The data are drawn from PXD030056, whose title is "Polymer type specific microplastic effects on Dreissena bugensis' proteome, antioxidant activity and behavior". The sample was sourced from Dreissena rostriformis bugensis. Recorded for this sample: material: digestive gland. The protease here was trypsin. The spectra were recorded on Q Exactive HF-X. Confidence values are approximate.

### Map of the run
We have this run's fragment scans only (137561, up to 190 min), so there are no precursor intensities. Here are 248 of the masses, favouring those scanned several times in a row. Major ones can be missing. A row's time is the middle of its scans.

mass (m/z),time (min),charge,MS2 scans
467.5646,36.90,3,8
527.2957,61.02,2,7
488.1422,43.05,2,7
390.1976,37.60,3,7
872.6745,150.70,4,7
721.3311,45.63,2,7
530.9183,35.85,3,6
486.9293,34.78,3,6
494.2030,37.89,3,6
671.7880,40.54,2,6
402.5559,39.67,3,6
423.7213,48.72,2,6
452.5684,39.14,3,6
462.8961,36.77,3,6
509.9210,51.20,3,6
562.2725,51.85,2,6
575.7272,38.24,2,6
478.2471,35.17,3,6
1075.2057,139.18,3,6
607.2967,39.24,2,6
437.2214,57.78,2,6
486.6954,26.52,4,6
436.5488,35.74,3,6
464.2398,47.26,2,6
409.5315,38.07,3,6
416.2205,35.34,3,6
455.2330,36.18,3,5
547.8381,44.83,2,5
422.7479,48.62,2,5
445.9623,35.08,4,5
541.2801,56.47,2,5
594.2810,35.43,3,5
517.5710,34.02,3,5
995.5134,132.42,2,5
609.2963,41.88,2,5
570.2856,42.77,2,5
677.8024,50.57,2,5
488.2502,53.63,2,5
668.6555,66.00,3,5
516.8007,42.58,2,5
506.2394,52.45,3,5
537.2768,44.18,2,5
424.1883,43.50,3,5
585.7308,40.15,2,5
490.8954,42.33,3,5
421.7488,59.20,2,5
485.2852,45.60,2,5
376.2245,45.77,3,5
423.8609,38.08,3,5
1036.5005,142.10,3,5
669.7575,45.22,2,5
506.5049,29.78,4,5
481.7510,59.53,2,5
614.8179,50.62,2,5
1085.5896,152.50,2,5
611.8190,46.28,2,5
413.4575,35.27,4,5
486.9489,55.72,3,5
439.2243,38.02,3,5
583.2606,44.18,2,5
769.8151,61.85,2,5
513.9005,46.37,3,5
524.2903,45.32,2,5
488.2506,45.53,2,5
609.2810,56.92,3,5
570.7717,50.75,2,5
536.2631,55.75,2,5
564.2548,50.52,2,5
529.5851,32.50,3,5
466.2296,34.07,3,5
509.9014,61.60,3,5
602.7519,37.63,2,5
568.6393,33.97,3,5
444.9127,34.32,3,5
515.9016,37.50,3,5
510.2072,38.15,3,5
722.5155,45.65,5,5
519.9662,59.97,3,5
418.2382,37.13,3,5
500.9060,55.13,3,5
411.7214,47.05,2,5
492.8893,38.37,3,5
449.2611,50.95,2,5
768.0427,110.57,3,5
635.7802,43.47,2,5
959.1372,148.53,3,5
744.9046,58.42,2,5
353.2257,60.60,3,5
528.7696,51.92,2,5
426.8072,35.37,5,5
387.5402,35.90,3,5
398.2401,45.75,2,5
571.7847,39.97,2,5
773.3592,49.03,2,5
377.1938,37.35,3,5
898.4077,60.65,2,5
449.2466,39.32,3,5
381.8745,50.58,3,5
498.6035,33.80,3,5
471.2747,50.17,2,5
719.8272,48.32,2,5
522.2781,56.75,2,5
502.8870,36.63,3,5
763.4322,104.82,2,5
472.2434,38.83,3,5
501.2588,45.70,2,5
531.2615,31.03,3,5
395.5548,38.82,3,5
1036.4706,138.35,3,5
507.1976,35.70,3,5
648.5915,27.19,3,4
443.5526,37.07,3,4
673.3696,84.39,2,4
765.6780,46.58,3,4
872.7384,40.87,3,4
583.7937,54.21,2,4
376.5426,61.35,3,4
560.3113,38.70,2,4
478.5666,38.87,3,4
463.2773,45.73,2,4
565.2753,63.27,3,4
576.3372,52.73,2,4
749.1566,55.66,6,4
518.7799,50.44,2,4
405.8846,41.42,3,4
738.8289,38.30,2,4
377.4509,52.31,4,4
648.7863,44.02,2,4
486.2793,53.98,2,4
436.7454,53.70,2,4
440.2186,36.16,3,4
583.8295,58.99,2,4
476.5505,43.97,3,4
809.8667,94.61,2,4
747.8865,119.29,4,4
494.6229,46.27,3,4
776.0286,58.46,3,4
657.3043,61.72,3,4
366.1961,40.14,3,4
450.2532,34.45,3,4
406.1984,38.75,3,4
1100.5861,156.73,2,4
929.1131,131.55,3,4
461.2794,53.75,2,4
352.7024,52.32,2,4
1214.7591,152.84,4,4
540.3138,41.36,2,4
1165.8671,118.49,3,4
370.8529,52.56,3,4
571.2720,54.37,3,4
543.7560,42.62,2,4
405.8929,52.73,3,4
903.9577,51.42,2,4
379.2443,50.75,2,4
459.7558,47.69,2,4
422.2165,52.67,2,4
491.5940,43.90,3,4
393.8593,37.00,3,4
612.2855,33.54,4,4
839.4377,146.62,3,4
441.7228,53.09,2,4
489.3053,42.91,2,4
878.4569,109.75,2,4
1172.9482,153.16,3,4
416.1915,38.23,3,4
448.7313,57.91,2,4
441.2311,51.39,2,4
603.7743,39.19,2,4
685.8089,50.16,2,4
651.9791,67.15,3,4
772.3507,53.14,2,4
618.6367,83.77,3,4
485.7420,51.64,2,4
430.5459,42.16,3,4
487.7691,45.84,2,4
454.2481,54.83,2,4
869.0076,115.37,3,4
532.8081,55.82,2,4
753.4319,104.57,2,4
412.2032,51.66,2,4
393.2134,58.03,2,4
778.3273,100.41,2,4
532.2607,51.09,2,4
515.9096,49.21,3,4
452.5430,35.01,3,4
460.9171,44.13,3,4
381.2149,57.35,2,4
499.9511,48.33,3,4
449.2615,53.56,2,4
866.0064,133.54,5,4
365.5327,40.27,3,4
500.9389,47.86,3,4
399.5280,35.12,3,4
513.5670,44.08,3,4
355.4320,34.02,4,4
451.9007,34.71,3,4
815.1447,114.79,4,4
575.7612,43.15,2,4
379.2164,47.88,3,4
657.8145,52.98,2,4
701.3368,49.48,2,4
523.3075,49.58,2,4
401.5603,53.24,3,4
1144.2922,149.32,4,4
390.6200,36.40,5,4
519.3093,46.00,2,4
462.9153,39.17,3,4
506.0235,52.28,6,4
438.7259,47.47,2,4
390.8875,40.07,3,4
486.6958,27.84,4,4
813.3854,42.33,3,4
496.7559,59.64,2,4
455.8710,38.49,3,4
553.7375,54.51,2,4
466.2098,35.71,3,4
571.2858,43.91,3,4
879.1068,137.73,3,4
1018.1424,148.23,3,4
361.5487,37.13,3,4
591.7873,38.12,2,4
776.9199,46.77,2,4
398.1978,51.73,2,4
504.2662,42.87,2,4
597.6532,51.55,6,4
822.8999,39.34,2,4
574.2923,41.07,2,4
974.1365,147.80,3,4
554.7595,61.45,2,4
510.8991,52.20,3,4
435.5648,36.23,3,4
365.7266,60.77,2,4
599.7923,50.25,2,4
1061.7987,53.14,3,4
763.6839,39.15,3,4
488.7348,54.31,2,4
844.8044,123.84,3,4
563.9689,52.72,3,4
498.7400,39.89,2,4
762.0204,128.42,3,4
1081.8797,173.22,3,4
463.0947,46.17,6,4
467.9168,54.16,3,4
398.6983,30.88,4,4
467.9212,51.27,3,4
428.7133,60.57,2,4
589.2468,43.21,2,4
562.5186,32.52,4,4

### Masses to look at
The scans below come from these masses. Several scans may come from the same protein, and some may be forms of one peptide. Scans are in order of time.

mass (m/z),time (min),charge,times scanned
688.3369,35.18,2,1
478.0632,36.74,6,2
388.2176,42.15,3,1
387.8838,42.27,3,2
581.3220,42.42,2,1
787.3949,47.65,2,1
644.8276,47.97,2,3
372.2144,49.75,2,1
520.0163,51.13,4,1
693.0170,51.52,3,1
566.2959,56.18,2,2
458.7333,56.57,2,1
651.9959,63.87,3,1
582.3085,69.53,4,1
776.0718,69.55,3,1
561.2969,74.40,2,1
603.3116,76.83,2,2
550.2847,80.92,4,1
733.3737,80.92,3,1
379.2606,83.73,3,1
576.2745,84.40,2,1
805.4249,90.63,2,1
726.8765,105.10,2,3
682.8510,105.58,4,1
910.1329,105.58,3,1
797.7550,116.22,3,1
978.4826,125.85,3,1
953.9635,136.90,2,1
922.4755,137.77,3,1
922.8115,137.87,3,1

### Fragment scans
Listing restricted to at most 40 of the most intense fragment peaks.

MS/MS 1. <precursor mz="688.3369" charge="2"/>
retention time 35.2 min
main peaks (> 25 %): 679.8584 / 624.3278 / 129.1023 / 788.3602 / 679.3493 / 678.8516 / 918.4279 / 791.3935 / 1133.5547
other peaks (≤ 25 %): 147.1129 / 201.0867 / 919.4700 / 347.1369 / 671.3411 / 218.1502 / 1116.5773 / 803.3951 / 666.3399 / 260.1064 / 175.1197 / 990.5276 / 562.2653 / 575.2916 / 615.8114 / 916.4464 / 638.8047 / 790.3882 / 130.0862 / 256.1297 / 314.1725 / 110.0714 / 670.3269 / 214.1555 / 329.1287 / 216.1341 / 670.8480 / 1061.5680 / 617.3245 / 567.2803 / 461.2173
Annotation: none made
Candidate sequences: unknown

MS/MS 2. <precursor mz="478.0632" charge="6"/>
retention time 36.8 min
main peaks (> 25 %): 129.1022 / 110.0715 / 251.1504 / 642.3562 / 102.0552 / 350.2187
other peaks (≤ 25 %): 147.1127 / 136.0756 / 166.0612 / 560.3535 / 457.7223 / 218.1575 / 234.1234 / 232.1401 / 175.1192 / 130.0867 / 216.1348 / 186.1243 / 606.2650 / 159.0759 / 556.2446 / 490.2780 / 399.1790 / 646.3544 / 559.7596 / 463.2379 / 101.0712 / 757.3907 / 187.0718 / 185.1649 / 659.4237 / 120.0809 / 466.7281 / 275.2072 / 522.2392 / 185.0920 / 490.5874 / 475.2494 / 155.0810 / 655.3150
Annotation: 147.1127 is y1, 275.2072 is y2, 466.7281 is y7^2, 559.7596 is y9^2, 606.2650 is y15^3, 251.1504 is b2, 350.2187 is b3, 129.1022 is y1-18, 130.0867 is y1-17, 457.7223 is y7-18^2, 522.2392 is y8-18^2, 102.0552 is Imm-E, 110.0715 is Imm-H, 120.0809 is Imm-F
Candidate sequences:
  IHVITGKPNSSHDTEEGEEDEHFKK | 0.90
Protein: Protein FAM183A (DPMN_082330, A0A9D3Y6R1, Dreissena polymorpha)

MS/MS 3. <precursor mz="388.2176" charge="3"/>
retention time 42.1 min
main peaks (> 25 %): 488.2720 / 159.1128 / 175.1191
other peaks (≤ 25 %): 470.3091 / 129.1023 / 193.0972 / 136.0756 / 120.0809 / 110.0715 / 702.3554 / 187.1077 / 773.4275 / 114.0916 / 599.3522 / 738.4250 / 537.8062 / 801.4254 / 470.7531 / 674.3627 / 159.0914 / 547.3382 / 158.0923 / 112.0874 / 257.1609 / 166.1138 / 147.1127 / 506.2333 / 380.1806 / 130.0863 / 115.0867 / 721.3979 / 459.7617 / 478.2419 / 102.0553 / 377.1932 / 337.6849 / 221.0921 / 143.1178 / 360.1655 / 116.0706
Annotation: 175.1191 is y1, 470.3091 is y4, 599.3522 is y5, 459.7617 is y7^2, 488.2720 is y8^2, 537.8062 is y9^2, 187.1077 is b2, 158.0923 is y1-17, 257.1609 is y2-17, 738.4250 is y6-17, 159.1128 is a2, 193.0972 is int GY-28, 221.0921 is int GY, 377.1932 is int GYR, 506.2333 is int GYRE, 102.0553 is Imm-E, 112.0874 is Imm-R-17, 136.0756 is Imm-Y
Candidate sequences:
  SVGYREPVVR picked at isotope +1 | 0.99
Protein: Upf1 domain-containing protein (DPMN_112561, A0A9D4KFW3, Dreissena polymorpha)

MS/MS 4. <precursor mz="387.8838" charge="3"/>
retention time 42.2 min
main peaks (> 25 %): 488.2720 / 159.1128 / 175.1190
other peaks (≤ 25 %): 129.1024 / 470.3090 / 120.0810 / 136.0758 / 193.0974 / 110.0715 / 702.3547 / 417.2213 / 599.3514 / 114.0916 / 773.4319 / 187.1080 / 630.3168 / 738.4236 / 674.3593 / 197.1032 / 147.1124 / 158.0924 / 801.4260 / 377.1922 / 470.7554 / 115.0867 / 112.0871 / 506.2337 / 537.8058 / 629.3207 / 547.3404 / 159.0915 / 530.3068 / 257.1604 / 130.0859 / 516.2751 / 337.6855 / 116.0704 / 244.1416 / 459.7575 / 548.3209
Annotation: 175.1190 is y1, 470.3090 is y4, 599.3514 is y5, 459.7575 is y7^2, 488.2720 is y8^2, 537.8058 is y9^2, 187.1080 is b2, 158.0924 is y1-17, 257.1604 is y2-17, 738.4236 is y6-17, 159.1128 is a2, 377.1922 is int GYR, 506.2337 is int GYRE, 112.0871 is Imm-R-17, 136.0758 is Imm-Y
Candidate sequences:
  SVGYREPVVR | 0.98
Protein: Upf1 domain-containing protein (DPMN_112561, A0A9D4KFW3, Dreissena polymorpha)

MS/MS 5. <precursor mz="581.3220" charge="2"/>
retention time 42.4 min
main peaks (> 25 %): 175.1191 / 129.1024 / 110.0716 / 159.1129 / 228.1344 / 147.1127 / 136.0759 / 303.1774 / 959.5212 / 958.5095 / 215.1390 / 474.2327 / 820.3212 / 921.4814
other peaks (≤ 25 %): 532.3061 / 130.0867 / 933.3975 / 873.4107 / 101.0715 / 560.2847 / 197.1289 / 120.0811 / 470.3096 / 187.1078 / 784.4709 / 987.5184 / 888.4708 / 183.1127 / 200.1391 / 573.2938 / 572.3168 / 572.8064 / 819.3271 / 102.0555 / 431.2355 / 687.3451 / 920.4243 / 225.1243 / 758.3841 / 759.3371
The same neutral mass as scan 4, at another charge and at about the same time. Shared peaks include that scan's b2, y1 and y4.
Annotation: 175.1191 is y1, 470.3096 is y4, 187.1078 is b2, 987.5184 is b9, 958.5095 is y8-17, 159.1129 is a2, 572.3168 is p-18^2, 572.8064 is p-17^2, 102.0555 is Imm-E, 136.0759 is Imm-Y, 959.5212 is y8-17 13C
Candidate sequences:
  SVGYREPVVR | 0.75
Protein: Upf1 domain-containing protein (DPMN_112561, A0A9D4KFW3, Dreissena polymorpha), if the peptide is right

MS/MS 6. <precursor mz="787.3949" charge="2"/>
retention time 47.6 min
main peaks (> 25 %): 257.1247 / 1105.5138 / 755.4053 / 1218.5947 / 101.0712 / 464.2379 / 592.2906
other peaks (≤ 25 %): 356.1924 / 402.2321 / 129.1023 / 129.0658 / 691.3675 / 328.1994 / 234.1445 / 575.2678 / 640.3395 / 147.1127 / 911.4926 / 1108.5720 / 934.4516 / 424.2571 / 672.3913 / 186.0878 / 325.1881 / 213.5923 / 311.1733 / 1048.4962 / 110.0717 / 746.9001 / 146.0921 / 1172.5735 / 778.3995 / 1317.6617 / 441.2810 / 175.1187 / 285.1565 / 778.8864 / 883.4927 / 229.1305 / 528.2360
Annotation: 147.1127 is y1, 464.2379 is y4, 592.2906 is y5, 691.3675 is y6, 934.4516 is y8, 1048.4962 is y9, 1105.5138 is y10, 1218.5947 is y11, 1317.6617 is y12, 129.0658 is b2, 257.1247 is b3, 356.1924 is b4, 640.3395 is b7, 129.1023 is y1-18, 575.2678 is y5-17, 101.0712 is a2, 229.1305 is a3, 328.1994 is a4, 778.3995 is p-18^2, 778.8864 is p-17^2, 186.0878 is int GQ, 285.1565 is int GQV
Candidate sequences:
  AGQVLGNNEVQSTEK | 0.99
Protein: Uncharacterized protein (DPMN_103516, A0A9D4H875, Dreissena polymorpha)

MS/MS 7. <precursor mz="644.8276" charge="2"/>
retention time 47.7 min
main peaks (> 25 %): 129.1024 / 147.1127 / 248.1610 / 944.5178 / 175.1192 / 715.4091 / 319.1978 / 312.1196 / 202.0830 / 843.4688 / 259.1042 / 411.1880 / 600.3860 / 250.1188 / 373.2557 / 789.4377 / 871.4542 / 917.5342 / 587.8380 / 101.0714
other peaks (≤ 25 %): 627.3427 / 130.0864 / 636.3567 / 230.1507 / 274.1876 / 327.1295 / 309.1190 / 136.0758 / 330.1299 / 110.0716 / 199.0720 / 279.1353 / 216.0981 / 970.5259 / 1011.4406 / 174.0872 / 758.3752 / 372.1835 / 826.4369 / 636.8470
Annotation: 175.1192 is y1, 274.1876 is y2, 373.2557 is y3, 600.3860 is y5, 715.4091 is y6, 843.4688 is y7, 944.5178 is y8, 826.4369 is y7-17, 199.0720 is b2-18, 327.1295 is b3-18, 101.0714 is Imm-Q
Candidate sequences:
  ESQTQDNIVVR | 0.99
Protein: Upf1 domain-containing protein (DPMN_112561, A0A9D4KFW3, Dreissena polymorpha)
Probably mixed in: NSGLKEELVATK (2+), giving 147.1127 is y1, 202.0830 is b2, 248.1610 is y2, 259.1042 is b3, 319.1978 is y3, 789.4377 is y7, 871.4542 is b8, 917.5342 is y8, 970.5259 is b9

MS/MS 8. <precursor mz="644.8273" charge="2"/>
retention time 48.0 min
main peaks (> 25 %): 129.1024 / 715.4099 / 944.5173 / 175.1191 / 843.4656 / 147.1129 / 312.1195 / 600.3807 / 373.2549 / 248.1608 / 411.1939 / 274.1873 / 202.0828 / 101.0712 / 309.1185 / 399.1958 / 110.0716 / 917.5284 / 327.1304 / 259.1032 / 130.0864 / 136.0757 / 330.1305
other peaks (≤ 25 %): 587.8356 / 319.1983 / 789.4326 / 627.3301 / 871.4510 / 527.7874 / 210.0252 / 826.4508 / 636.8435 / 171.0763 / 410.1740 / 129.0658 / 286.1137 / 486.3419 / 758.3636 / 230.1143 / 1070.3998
Same precursor as scan 7 and at about the same time. Shared peaks include that scan's y1, y2, y3, y5, y6, y7 and y8.
Annotation: 175.1191 is y1, 274.1873 is y2, 373.2549 is y3, 486.3419 is y4, 600.3807 is y5, 715.4099 is y6, 843.4656 is y7, 944.5173 is y8, 826.4508 is y7-17, 527.7874 is y9-18^2, 327.1304 is b3-18, 101.0712 is Imm-Q
Candidate sequences:
  ESQTQDNIVVR | 0.99
Protein: Upf1 domain-containing protein (DPMN_112561, A0A9D4KFW3, Dreissena polymorpha)
Probably mixed in: NSGLKEELVATK (2+), giving 147.1129 is y1, 202.0828 is b2, 248.1608 is y2, 259.1032 is b3, 319.1983 is y3, 758.3636 is b7, 789.4326 is y7, 871.4510 is b8, 917.5284 is y8

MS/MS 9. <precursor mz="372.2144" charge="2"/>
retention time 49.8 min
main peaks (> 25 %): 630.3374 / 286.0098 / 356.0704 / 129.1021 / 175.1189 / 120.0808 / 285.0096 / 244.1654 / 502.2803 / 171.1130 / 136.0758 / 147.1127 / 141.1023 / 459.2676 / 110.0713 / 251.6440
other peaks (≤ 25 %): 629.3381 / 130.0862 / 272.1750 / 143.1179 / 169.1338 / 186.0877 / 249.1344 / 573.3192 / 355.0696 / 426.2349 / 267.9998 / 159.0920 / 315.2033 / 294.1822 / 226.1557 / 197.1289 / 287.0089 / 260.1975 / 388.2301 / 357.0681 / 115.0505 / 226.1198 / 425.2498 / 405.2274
Annotation: 175.1189 is y1, 405.2274 is y3, 502.2803 is y4, 251.6440 is y4^2, 573.3192 is y5, 630.3374 is y6, 171.1130 is b2, 143.1179 is a2, 226.1198 is int GAP
Candidate sequences:
  IGAPVMR | 0.99
Protein: Uncharacterized protein (DPMN_103516, A0A9D4H875, Dreissena polymorpha)

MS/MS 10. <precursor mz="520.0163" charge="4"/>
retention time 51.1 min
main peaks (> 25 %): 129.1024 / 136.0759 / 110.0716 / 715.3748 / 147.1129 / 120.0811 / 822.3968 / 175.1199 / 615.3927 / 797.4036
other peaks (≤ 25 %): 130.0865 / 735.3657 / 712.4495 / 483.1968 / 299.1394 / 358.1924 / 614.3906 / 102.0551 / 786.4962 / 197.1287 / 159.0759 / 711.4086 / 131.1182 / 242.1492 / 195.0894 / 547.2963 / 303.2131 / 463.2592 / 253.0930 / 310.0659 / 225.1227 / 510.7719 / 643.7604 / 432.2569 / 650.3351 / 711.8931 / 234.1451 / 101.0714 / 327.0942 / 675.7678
Annotation: 175.1199 is y1, 303.2131 is y2, 432.2569 is y3, 735.3657 is y6, 822.3968 is y7, 242.1492 is b2, 715.3748 is b13^2, 225.1227 is b2-17, 101.0714 is Imm-Q, 102.0551 is Imm-E
Candidate sequences:
  LQQLKDETGELSSTDEKR | 0.90
Protein: Upf1 domain-containing protein (DPMN_112561, A0A9D4KFW3, Dreissena polymorpha)

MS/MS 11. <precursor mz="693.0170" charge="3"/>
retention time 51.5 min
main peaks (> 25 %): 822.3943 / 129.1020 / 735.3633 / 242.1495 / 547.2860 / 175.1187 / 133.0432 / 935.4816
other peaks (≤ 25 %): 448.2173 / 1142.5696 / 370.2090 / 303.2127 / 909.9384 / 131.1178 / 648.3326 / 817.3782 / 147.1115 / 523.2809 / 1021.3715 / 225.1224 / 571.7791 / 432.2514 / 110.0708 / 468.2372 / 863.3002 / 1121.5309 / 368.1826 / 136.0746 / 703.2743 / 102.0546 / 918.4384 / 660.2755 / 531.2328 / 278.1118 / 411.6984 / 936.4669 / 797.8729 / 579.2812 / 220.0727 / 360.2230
The same neutral mass as scan 10, at another charge and at about the same time. The peaks in common include scan 10's b2, y1, y2, y3, y6 and y7.
Annotation: 175.1187 is y1, 303.2127 is y2, 432.2514 is y3, 547.2860 is y4, 648.3326 is y5, 735.3633 is y6, 368.1826 is y6^2, 822.3943 is y7, 411.6984 is y7^2, 935.4816 is y8, 468.2372 is y8^2, 1121.5309 is y10, 797.8729 is y14^2, 918.4384 is y16^2, 242.1495 is b2, 370.2090 is b3, 1142.5696 is b10, 571.7791 is b10^2, 909.9384 is y16-17^2, 225.1224 is b2-17, 102.0546 is Imm-E
Candidate sequences:
  LQQLKDETGELSSTDEKR | 0.99
Protein: Upf1 domain-containing protein (DPMN_112561, A0A9D4KFW3, Dreissena polymorpha)

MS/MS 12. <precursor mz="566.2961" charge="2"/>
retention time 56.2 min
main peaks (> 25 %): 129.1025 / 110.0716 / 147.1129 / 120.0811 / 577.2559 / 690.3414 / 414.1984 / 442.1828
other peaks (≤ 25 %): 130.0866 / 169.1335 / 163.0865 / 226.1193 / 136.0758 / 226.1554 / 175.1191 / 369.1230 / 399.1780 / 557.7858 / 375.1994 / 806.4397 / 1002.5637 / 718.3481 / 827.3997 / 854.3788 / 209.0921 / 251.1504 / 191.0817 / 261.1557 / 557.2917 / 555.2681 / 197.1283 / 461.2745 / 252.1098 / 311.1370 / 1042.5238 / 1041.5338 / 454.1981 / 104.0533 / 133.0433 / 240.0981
Annotation: 147.1129 is y1, 461.2745 is y4, 226.1193 is b2, 129.1025 is y1-18, 130.0866 is y1-17, 209.0921 is b2-17, 369.1230 is b3-17, 854.3788 is b8-18, 557.2917 is p-18^2, 557.7858 is p-17^2, 133.0433 is Imm-C(cam)
Candidate sequences:
  QPC(cam)ATLSNLK | 0.90
Protein: Upf1 domain-containing protein (DPMN_112561, A0A9D4KFW3, Dreissena polymorpha)

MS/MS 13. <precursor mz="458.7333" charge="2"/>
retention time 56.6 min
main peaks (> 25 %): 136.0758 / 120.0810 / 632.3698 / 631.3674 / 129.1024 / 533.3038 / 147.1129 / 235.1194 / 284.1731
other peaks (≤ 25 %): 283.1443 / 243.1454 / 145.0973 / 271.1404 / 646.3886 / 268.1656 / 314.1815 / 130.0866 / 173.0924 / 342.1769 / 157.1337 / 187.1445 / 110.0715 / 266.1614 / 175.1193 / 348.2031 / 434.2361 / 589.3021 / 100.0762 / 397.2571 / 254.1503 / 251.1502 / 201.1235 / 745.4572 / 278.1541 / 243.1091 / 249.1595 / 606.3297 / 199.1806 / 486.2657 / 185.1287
Annotation: 147.1129 is y1, 278.1541 is y2, 606.3297 is y5, 129.1024 is y1-18, 130.0866 is y1-17, 589.3021 is y5-17, 283.1443 is a2, 120.0810 is Imm-F, 136.0758 is Imm-Y
Candidate sequences:
  FYQTVMK | 0.90
Protein: DRBM domain-containing protein (DPMN_064715, A0A9D4CCQ2, Dreissena polymorpha)

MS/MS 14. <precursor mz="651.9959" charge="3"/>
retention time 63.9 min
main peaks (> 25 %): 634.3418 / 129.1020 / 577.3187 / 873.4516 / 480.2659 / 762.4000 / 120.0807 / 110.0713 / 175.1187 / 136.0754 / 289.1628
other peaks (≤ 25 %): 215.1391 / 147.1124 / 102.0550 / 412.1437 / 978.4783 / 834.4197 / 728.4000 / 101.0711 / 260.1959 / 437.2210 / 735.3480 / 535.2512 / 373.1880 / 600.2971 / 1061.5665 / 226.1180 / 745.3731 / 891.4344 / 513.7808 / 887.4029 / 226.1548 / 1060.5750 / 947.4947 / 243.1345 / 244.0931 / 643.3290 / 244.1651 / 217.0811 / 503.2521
Annotation: 175.1187 is y1, 480.2659 is y4, 577.3187 is y5, 289.1628 is y5^2, 634.3418 is y6, 762.4000 is y7, 891.4344 is y8, 978.4783 is y9, 226.1548 is b2, 728.4000 is b6, 745.3731 is y7-17, 373.1880 is y7-17^2, 437.2210 is y8-18^2, 217.0811 is int SE, 503.2521 is int PLYE, 101.0711 is Imm-Q, 102.0550 is Imm-E, 110.0713 is Imm-H, 120.0807 is Imm-F, 136.0754 is Imm-Y
Candidate sequences:
  KPPLYEFTSEQGPPHAR | 0.99
Protein: DRBM domain-containing protein (DPMN_064715, A0A9D4CCQ2, Dreissena polymorpha)

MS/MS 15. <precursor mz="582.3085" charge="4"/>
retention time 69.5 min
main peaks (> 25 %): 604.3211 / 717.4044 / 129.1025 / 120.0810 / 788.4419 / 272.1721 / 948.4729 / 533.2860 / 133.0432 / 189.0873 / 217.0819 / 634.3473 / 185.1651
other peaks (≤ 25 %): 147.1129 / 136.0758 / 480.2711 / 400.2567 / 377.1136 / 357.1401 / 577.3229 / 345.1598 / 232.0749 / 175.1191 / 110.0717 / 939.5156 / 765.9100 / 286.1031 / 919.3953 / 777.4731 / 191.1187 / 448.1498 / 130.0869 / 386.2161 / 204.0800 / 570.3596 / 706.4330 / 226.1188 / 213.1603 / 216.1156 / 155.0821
Annotation: none made
Candidate sequences: no confident match
A peptide near this m/z would explain some peaks: SEC(cam)ALAFNPR (2+), giving 175.1191 is y1, 217.0819 is b2, 272.1721 is y2, 377.1136 is b3, 386.2161 is y3, 448.1498 is b4, 533.2860 is y4, 604.3211 is y5, 717.4044 is y6, 788.4419 is y7, 948.4729 is y8

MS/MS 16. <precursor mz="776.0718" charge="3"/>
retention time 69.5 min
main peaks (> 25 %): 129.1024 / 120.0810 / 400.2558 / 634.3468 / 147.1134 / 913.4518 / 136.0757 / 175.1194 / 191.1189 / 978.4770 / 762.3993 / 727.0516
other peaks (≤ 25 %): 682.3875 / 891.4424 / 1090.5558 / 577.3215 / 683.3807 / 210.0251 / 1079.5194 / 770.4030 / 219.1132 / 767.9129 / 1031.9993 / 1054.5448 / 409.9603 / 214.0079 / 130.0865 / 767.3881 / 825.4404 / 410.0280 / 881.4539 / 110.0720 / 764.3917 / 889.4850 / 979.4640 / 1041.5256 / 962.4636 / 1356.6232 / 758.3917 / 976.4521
Relative to scan 14, this peptide measures about 372.23 Da heavier. Shared peaks include that scan's y1, y5, y6, y7, y8 and y9.
Annotation: 175.1194 is y1, 577.3215 is y5, 634.3468 is y6, 762.3993 is y7, 891.4424 is y8, 978.4770 is y9, 1079.5194 is y10, 913.4518 is y16^2, 1090.5558 is y19-18^2, 770.4030 is p-17^3, 110.0720 is Imm-H, 120.0810 is Imm-F, 136.0757 is Imm-Y
Candidate sequences:
  KLMKPPLYEFTSEQGPPHAR | 0.90
Protein: DRBM domain-containing protein (DPMN_064715, A0A9D4CCQ2, Dreissena polymorpha)

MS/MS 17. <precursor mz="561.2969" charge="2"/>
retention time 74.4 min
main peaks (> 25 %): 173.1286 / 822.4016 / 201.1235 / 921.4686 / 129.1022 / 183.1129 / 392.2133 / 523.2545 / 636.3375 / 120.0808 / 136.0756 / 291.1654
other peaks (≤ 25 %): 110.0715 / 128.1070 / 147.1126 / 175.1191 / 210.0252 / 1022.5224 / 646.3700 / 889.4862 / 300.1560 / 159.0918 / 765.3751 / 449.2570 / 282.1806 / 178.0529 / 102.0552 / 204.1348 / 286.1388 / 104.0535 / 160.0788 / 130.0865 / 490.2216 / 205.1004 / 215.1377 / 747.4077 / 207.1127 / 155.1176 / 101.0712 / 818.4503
Annotation: 147.1126 is y1, 204.1348 is y2, 291.1654 is y3, 392.2133 is y4, 523.2545 is y5, 636.3375 is y6, 765.3751 is y7, 822.4016 is y8, 921.4686 is y9, 1022.5224 is y10, 201.1235 is b2, 129.1022 is y1-18, 130.0865 is y1-17, 183.1129 is b2-18, 282.1806 is b3-18, 173.1286 is a2, 286.1388 is int VGE, 300.1560 is int GEI, 102.0552 is Imm-E, 104.0535 is Imm-M
Candidate sequences:
  VTVGEIMTSGK | 0.99
Protein: DRBM domain-containing protein (DPMN_064715, A0A9D4CCQ2, Dreissena polymorpha)

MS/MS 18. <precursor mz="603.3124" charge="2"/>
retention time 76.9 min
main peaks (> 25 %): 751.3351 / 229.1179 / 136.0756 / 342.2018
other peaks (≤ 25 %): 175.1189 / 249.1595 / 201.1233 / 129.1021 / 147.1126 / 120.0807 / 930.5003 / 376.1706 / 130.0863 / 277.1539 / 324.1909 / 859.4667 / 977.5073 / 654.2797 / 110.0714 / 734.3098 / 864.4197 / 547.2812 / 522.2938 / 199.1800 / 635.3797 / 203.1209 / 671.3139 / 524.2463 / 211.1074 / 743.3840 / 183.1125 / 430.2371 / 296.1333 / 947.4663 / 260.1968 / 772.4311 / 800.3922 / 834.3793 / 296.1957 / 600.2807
Annotation: 175.1189 is y1, 654.2797 is y6, 751.3351 is y7, 376.1706 is y7^2, 864.4197 is y8, 977.5073 is y9, 229.1179 is b2, 342.2018 is b3, 734.3098 is y7-17, 211.1074 is b2-18, 324.1909 is b3-18, 201.1233 is a2, 136.0756 is Imm-Y
Candidate sequences:
  EVLIPGGSYDR | 0.95
Protein: Upf1 domain-containing protein (DPMN_112561, A0A9D4KFW3, Dreissena polymorpha)

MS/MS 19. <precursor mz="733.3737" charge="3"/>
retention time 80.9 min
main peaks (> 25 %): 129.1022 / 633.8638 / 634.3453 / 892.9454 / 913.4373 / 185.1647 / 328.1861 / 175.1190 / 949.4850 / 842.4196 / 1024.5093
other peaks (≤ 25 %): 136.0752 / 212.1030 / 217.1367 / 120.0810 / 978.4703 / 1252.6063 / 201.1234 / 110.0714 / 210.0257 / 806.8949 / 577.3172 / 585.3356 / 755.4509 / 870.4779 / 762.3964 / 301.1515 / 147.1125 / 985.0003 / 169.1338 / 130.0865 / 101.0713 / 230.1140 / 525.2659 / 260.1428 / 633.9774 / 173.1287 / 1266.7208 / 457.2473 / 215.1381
Compared with scan 16, this peptide measures about 128.09 Da lighter. The peaks in common include that scan's y1, y5, y6, y7, y9 and y16^2.
Annotation: 175.1190 is y1, 577.3172 is y5, 634.3453 is y6, 762.3964 is y7, 978.4703 is y9, 913.4373 is y16^2, 217.1367 is a2, 101.0713 is Imm-Q, 110.0714 is Imm-H, 120.0810 is Imm-F, 136.0752 is Imm-Y
Candidate sequences:
  LMKPPLYEFTSEQGPPHAR | 0.90
Protein: DRBM domain-containing protein (DPMN_064715, A0A9D4CCQ2, Dreissena polymorpha)

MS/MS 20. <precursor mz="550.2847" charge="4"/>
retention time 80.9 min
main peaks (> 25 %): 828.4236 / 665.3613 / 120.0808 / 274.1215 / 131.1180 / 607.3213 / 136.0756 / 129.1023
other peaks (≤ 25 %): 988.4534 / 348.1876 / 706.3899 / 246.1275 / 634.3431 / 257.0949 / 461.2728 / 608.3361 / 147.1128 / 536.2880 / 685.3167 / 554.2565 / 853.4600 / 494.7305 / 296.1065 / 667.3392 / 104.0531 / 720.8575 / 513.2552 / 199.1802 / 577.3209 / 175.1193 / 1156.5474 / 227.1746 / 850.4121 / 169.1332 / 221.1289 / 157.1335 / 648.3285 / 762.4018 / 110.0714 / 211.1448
Same neutral mass as scan 19, in a different charge state and at about the same time. The peaks in common include scan 19's y1, y5, y6 and y7.
Annotation: 175.1193 is y1, 577.3209 is y5, 634.3431 is y6, 762.4018 is y7, 104.0531 is Imm-M, 110.0714 is Imm-H, 120.0808 is Imm-F, 136.0756 is Imm-Y
Candidate sequences:
  LMKPPLYEFTSEQGPPHAR | 0.60
Protein: DRBM domain-containing protein (DPMN_064715, A0A9D4CCQ2, Dreissena polymorpha), if the peptide is right
Probably mixed in: LPAGGVGDMFVATC(cam)KK (3+), giving 147.1128 is y1, 211.1448 is b2, 536.2880 is y4, 607.3213 is y5, 667.3392 is b8, 706.3899 is y6, 853.4600 is y7, 1156.5474 is y10

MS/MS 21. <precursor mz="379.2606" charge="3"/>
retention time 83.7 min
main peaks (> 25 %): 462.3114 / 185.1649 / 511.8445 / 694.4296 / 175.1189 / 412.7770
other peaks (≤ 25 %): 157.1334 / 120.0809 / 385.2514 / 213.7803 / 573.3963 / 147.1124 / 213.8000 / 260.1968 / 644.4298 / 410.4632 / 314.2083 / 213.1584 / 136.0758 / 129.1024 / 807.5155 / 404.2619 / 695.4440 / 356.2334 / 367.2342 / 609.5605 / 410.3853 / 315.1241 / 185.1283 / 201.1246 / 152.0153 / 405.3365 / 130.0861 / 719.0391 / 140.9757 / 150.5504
Annotation: 175.1189 is y1, 385.2514 is y3, 356.2334 is y6^2, 412.7770 is y7^2, 462.3114 is y8^2, 511.8445 is y9^2, 213.1584 is b2, 694.4296 is y6-17, 807.5155 is y7-17, 404.2619 is y7-17^2, 185.1649 is a2
Candidate sequences:
  LVVLGIRPIR | 0.95
Protein: Upf1 domain-containing protein (DPMN_112561, A0A9D4KFW3, Dreissena polymorpha)

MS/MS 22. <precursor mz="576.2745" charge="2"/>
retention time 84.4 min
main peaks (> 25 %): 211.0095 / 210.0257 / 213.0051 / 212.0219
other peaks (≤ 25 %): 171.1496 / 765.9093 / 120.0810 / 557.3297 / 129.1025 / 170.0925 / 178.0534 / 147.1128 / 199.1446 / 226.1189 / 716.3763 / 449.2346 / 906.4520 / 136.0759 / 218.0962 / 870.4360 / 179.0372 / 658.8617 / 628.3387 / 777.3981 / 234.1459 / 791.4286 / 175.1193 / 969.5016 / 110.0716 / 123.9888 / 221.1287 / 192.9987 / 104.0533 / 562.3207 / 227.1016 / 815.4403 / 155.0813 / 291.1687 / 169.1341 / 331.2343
Annotation: 147.1128 is y1, 331.2343 is y3, 557.3297 is y5, 791.4286 is y7, 906.4520 is y8, 129.1025 is y1-18, 218.0962 is a2, 104.0533 is Imm-M, 120.0810 is Imm-F
Candidate sequences:
  NMDSFPELAK | 0.90
Protein: Upf1 domain-containing protein (DPMN_112561, A0A9D4KFW3, Dreissena polymorpha)

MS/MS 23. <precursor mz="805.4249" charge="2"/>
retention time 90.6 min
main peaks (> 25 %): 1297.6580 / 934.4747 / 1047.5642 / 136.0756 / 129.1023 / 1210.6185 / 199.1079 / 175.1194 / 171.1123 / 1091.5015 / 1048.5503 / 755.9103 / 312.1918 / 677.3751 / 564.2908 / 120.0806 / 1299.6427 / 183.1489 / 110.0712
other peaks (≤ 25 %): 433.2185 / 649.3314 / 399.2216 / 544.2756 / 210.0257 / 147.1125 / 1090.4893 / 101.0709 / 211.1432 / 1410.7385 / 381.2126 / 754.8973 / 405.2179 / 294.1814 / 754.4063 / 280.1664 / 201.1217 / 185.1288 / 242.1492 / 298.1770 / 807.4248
Annotation: 175.1194 is y1, 564.2908 is y4, 677.3751 is y5, 934.4747 is y7, 1047.5642 is y8, 1210.6185 is y9, 1297.6580 is y10, 649.3314 is y10^2, 1410.7385 is y11, 754.4063 is y12^2, 199.1079 is b2, 312.1918 is b3, 399.2216 is b4, 294.1814 is b3-18, 381.2126 is b4-18, 544.2756 is b5-18, 171.1123 is a2, 183.1489 is int PI-28, 201.1217 is int IS, 211.1432 is int PI, 242.1492 is int LQ, 280.1664 is int PIS-18, 298.1770 is int PIS, 101.0709 is Imm-Q, 136.0756 is Imm-Y
Candidate sequences:
  TPISYLQELC(cam)TKR picked at isotope +1 | 0.99
Protein: DRBM domain-containing protein (DPMN_064715, A0A9D4CCQ2, Dreissena polymorpha)

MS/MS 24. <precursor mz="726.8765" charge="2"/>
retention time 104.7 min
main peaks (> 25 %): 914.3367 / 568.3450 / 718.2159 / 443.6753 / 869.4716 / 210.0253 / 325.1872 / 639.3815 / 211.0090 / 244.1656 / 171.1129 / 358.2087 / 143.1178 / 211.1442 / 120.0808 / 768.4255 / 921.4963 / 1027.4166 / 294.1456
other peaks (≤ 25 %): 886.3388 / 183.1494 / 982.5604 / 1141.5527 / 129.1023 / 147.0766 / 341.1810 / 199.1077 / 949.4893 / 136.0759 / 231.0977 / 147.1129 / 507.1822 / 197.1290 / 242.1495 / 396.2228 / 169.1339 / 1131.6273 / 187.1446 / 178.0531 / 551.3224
Annotation: 147.1129 is y1, 1141.5527 is y9, 199.1077 is b2, 129.1023 is y1-18, 171.1129 is a2, 136.0759 is Imm-Y
Candidate sequences:
  TPISYLQELC(cam)TK | 0.90
Protein: DRBM domain-containing protein (DPMN_064715, A0A9D4CCQ2, Dreissena polymorpha)

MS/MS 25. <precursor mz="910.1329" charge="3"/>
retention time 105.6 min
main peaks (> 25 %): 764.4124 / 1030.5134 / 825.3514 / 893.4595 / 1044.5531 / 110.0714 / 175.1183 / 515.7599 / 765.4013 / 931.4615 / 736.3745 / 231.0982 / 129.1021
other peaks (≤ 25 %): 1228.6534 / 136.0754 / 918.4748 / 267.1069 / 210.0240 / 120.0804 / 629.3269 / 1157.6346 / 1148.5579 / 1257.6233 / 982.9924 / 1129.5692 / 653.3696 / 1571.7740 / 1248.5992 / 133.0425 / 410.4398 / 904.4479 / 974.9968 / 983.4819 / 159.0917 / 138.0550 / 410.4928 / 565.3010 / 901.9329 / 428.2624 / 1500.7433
Annotation: 175.1183 is y1, 764.4124 is y6, 893.4595 is y7, 1030.5134 is y8, 515.7599 is y8^2, 1129.5692 is y9, 565.3010 is y9^2, 1257.6233 is y11, 629.3269 is y11^2, 1500.7433 is y13, 1571.7740 is y14, 428.2624 is b4, 653.3696 is b6, 931.4615 is b8, 1044.5531 is b9, 1157.6346 is b10, 1228.6534 is b11, 736.3745 is b13^2, 918.4748 is b17^2, 982.9924 is b18^2, 904.4479 is p-17^3, 267.1069 is int HE, 110.0714 is Imm-H, 120.0804 is Imm-F, 136.0754 is Imm-Y
Candidate sequences:
  RGITPQYDLIANEGAVHEPTFIMR | 0.99
Protein: DRBM domain-containing protein (DPMN_064715, A0A9D4CCQ2, Dreissena polymorpha)

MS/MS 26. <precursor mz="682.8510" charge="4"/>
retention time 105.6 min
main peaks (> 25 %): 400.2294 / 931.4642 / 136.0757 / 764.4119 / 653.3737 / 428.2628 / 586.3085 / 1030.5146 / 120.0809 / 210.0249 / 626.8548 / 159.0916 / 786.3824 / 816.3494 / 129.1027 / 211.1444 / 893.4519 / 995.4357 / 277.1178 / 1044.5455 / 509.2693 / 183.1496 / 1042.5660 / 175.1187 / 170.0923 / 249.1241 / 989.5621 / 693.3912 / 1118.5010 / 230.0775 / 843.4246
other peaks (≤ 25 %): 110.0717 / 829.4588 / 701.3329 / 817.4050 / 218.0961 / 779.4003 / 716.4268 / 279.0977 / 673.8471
Same neutral mass as scan 25, at another charge and at about the same time. The peaks in common include that scan's b4, b6, b8, b9, y1, y6, y7 and y8.
Annotation: 175.1187 is y1, 764.4119 is y6, 893.4519 is y7, 1030.5146 is y8, 786.3824 is y14^2, 428.2628 is b4, 653.3737 is b6, 931.4642 is b8, 1044.5455 is b9, 249.1241 is int TF, 279.0977 is int YD, 110.0717 is Imm-H, 120.0809 is Imm-F, 136.0757 is Imm-Y
Candidate sequences:
  RGITPQYDLIANEGAVHEPTFIMR | 0.90
Protein: DRBM domain-containing protein (DPMN_064715, A0A9D4CCQ2, Dreissena polymorpha)

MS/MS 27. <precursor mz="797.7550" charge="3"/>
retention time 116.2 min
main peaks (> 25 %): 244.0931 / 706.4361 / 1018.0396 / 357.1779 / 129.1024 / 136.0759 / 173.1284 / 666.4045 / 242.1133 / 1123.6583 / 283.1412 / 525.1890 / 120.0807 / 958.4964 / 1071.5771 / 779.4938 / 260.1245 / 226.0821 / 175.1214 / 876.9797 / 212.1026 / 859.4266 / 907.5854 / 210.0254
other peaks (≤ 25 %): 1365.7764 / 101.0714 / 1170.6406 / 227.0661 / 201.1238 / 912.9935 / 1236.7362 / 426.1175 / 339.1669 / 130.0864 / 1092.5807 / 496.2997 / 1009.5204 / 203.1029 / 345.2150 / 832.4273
Annotation: none made
Candidate sequences: no peptide assigned

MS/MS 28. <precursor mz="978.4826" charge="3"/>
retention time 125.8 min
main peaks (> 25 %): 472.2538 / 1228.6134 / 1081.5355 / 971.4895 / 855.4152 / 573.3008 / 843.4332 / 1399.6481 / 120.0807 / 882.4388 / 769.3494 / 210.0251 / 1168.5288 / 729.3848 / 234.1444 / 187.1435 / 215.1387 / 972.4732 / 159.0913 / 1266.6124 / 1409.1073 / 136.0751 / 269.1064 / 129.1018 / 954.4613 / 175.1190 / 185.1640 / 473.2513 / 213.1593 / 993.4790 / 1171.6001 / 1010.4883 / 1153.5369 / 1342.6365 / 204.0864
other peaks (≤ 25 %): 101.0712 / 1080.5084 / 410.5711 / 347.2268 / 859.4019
Annotation: 175.1190 is y1, 472.2538 is y4, 573.3008 is y5, 729.3848 is y7, 843.4332 is y8, 971.4895 is y9, 1171.6001 is y11, 1228.6134 is y12, 269.1064 is b2, 855.4152 is b8, 1153.5369 is b11, 1266.6124 is b12, 954.4613 is y9-17, 882.4388 is y16-17^2, 972.4732 is p-18^3, 101.0712 is Imm-Q, 120.0807 is Imm-F, 136.0751 is Imm-Y
Candidate sequences:
  MHPALSAFPSNIFYEGSLQNGVTPAER | 0.90
Protein: Upf1 domain-containing protein (DPMN_112561, A0A9D4KFW3, Dreissena polymorpha)

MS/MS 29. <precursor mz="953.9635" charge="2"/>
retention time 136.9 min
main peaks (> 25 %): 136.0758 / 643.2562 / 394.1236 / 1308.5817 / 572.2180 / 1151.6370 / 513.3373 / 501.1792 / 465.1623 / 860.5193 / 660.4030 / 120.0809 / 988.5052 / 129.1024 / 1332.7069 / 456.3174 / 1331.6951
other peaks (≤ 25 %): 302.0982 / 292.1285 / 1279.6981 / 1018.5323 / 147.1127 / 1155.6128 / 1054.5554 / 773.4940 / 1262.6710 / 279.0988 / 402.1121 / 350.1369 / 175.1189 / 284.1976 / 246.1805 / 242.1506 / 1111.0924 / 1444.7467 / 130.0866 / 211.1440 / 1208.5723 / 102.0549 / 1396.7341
Annotation: 147.1127 is y1, 246.1805 is y2, 456.3174 is y4, 513.3373 is y5, 660.4030 is y6, 773.4940 is y7, 860.5193 is y8, 1151.6370 is y10, 1279.6981 is y11, 279.0988 is b2, 394.1236 is b3, 465.1623 is b4, 129.1024 is y1-18, 130.0866 is y1-17, 1262.6710 is y11-17, 211.1440 is int PL, 292.1285 is int YQ, 302.0982 is int DDA, 120.0809 is Imm-F, 136.0758 is Imm-Y
Candidate sequences:
  YDDAYQYQSIFGPLVK | 0.99
Protein: Upf1 domain-containing protein (DPMN_112561, A0A9D4KFW3, Dreissena polymorpha)

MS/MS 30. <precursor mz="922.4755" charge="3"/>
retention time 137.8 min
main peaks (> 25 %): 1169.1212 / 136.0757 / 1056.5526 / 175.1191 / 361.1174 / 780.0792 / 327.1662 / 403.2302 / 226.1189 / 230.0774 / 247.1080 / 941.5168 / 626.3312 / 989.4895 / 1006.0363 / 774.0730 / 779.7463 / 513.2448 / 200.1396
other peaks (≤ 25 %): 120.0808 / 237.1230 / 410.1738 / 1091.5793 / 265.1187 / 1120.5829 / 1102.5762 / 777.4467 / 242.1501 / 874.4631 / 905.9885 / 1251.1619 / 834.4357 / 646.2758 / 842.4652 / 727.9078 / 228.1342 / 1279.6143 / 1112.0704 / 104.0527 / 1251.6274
Annotation: 175.1191 is y1, 403.2302 is y3, 727.9078 is y12^2, 777.4467 is y13^2, 905.9885 is y15^2, 941.5168 is y16^2, 1006.0363 is y17^2, 1056.5526 is y18^2, 1120.5829 is y19^2, 1169.1212 is y20^2, 779.7463 is y20^3, 265.1187 is b2, 1112.0704 is y19-17^2, 247.1080 is b2-18, 410.1738 is b3-18, 237.1230 is a2, 226.1189 is int PQ, 327.1662 is int PQT, 136.0757 is Imm-Y, 780.0792 is y20^3 13C
Candidate sequences:
  YTYPQTEAQEVGWITRPLIDIDR picked at isotope +1 | 0.99
Protein: Protein FAM183A (DPMN_082330, A0A9D3Y6R1, Dreissena polymorpha)

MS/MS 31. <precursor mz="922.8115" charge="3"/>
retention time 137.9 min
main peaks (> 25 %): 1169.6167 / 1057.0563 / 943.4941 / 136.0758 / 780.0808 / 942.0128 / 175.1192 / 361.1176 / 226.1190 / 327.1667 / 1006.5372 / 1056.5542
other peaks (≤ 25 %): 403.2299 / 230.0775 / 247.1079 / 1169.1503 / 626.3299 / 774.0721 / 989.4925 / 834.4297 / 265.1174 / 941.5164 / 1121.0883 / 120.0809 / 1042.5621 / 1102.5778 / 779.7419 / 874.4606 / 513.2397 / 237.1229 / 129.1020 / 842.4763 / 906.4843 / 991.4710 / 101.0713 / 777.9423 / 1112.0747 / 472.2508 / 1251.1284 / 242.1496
Annotation: 175.1192 is y1, 403.2299 is y3, 906.4843 is y15^2, 942.0128 is y16^2, 1006.5372 is y17^2, 1057.0563 is y18^2, 1121.0883 is y19^2, 1169.6167 is y20^2, 780.0808 is y20^3, 1251.1284 is y21^2, 834.4297 is y21^3, 265.1174 is b2, 1112.0747 is y19-18^2, 247.1079 is b2-18, 237.1229 is a2, 226.1190 is int PQ, 327.1667 is int PQT, 101.0713 is Imm-Q, 136.0758 is Imm-Y
Candidate sequences:
  YTYPQTEAQ(deam)EVGWITRPLIDIDR picked at isotope +1 | 0.80
Protein: Protein FAM183A (DPMN_082330, A0A9D3Y6R1, Dreissena polymorpha), if the peptide is right

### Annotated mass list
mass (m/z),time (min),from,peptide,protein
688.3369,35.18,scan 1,unknown,-
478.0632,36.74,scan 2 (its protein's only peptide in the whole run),IHVITGKPNSSHDTEEGEEDEHFKK,Protein FAM183A (A0A9D3Y6R1) (rests on one peptide)
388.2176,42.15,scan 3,SVGYREPVVR picked at isotope +1,Upf1 domain-containing protein (A0A9D4KFW3)
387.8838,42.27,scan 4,SVGYREPVVR,Upf1 domain-containing protein (A0A9D4KFW3)
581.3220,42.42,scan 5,SVGYREPVVR (uncertain),"Upf1 domain-containing protein (A0A9D4KFW3), if the peptide is right"
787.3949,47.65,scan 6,AGQVLGNNEVQSTEK,Uncharacterized protein (A0A9D4H875)
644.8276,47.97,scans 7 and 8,ESQTQDNIVVR,Upf1 domain-containing protein (A0A9D4KFW3)
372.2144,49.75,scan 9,IGAPVMR,Uncharacterized protein (A0A9D4H875)
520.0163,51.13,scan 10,LQQLKDETGELSSTDEKR,Upf1 domain-containing protein (A0A9D4KFW3)
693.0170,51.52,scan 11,LQQLKDETGELSSTDEKR,Upf1 domain-containing protein (A0A9D4KFW3)
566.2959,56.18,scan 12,QPC(cam)ATLSNLK,Upf1 domain-containing protein (A0A9D4KFW3)
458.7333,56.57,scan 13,FYQTVMK,DRBM domain-containing protein (A0A9D4CCQ2)
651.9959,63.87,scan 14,KPPLYEFTSEQGPPHAR,DRBM domain-containing protein (A0A9D4CCQ2)
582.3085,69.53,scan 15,unknown,-
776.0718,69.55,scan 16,KLMKPPLYEFTSEQGPPHAR,DRBM domain-containing protein (A0A9D4CCQ2)
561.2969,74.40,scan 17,VTVGEIMTSGK,DRBM domain-containing protein (A0A9D4CCQ2)
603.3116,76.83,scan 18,EVLIPGGSYDR,Upf1 domain-containing protein (A0A9D4KFW3)
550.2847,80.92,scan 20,LMKPPLYEFTSEQGPPHAR (uncertain),"DRBM domain-containing protein (A0A9D4CCQ2), if the peptide is right"
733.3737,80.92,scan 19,LMKPPLYEFTSEQGPPHAR,DRBM domain-containing protein (A0A9D4CCQ2)
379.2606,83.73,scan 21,LVVLGIRPIR,Upf1 domain-containing protein (A0A9D4KFW3)
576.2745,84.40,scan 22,NMDSFPELAK,Upf1 domain-containing protein (A0A9D4KFW3)
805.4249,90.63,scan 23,TPISYLQELC(cam)TKR picked at isotope +1,DRBM domain-containing protein (A0A9D4CCQ2)
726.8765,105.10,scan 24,TPISYLQELC(cam)TK,DRBM domain-containing protein (A0A9D4CCQ2)
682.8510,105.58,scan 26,RGITPQYDLIANEGAVHEPTFIMR,DRBM domain-containing protein (A0A9D4CCQ2)
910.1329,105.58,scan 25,RGITPQYDLIANEGAVHEPTFIMR,DRBM domain-containing protein (A0A9D4CCQ2)
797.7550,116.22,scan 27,unknown,-
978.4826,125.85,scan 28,MHPALSAFPSNIFYEGSLQNGVTPAER,Upf1 domain-containing protein (A0A9D4KFW3)
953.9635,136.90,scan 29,YDDAYQYQSIFGPLVK,Upf1 domain-containing protein (A0A9D4KFW3)
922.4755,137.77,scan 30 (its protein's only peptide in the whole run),YTYPQTEAQEVGWITRPLIDIDR picked at isotope +1,Protein FAM183A (A0A9D3Y6R1) (rests on one peptide)
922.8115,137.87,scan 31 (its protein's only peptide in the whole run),YTYPQTEAQ(deam)EVGWITRPLIDIDR picked at isotope +1 (uncertain),"Protein FAM183A (A0A9D3Y6R1), if the peptide is right (rests on one peptide)"

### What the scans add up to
- Scans 2 and 30: 2 peptides of Protein FAM183A (DPMN_082330, A0A9D3Y6R1, Dreissena polymorpha). These scans cover residues 43-67 and 80-102 of its 134 residues. Scan 31 may belong here too.
- Scans 3, 4, 7, 8, 10, 11, 12, 18, 21, 22, 28 and 29: 9 peptides of Upf1 domain-containing protein (DPMN_112561, A0A9D4KFW3, Dreissena polymorpha). These scans cover residues 192-201, 277-292, 303-313, 548-575, 669-678, 685-711 and 920-940 of its 1108 residues. Scan 5 may belong here too.
- Scans 6 and 9: 2 peptides of Uncharacterized protein (DPMN_103516, A0A9D4H875, Dreissena polymorpha). These scans cover residues 272-278 and 483-497 of its 579 residues.
- Scans 13, 14, 16, 17, 19, 23, 24, 25 and 26: 8 peptides of DRBM domain-containing protein (DPMN_064715, A0A9D4CCQ2, Dreissena polymorpha). These scans cover residues 9-55, 116-135 and 225-231 of its 323 residues. Scan 20 may belong here too.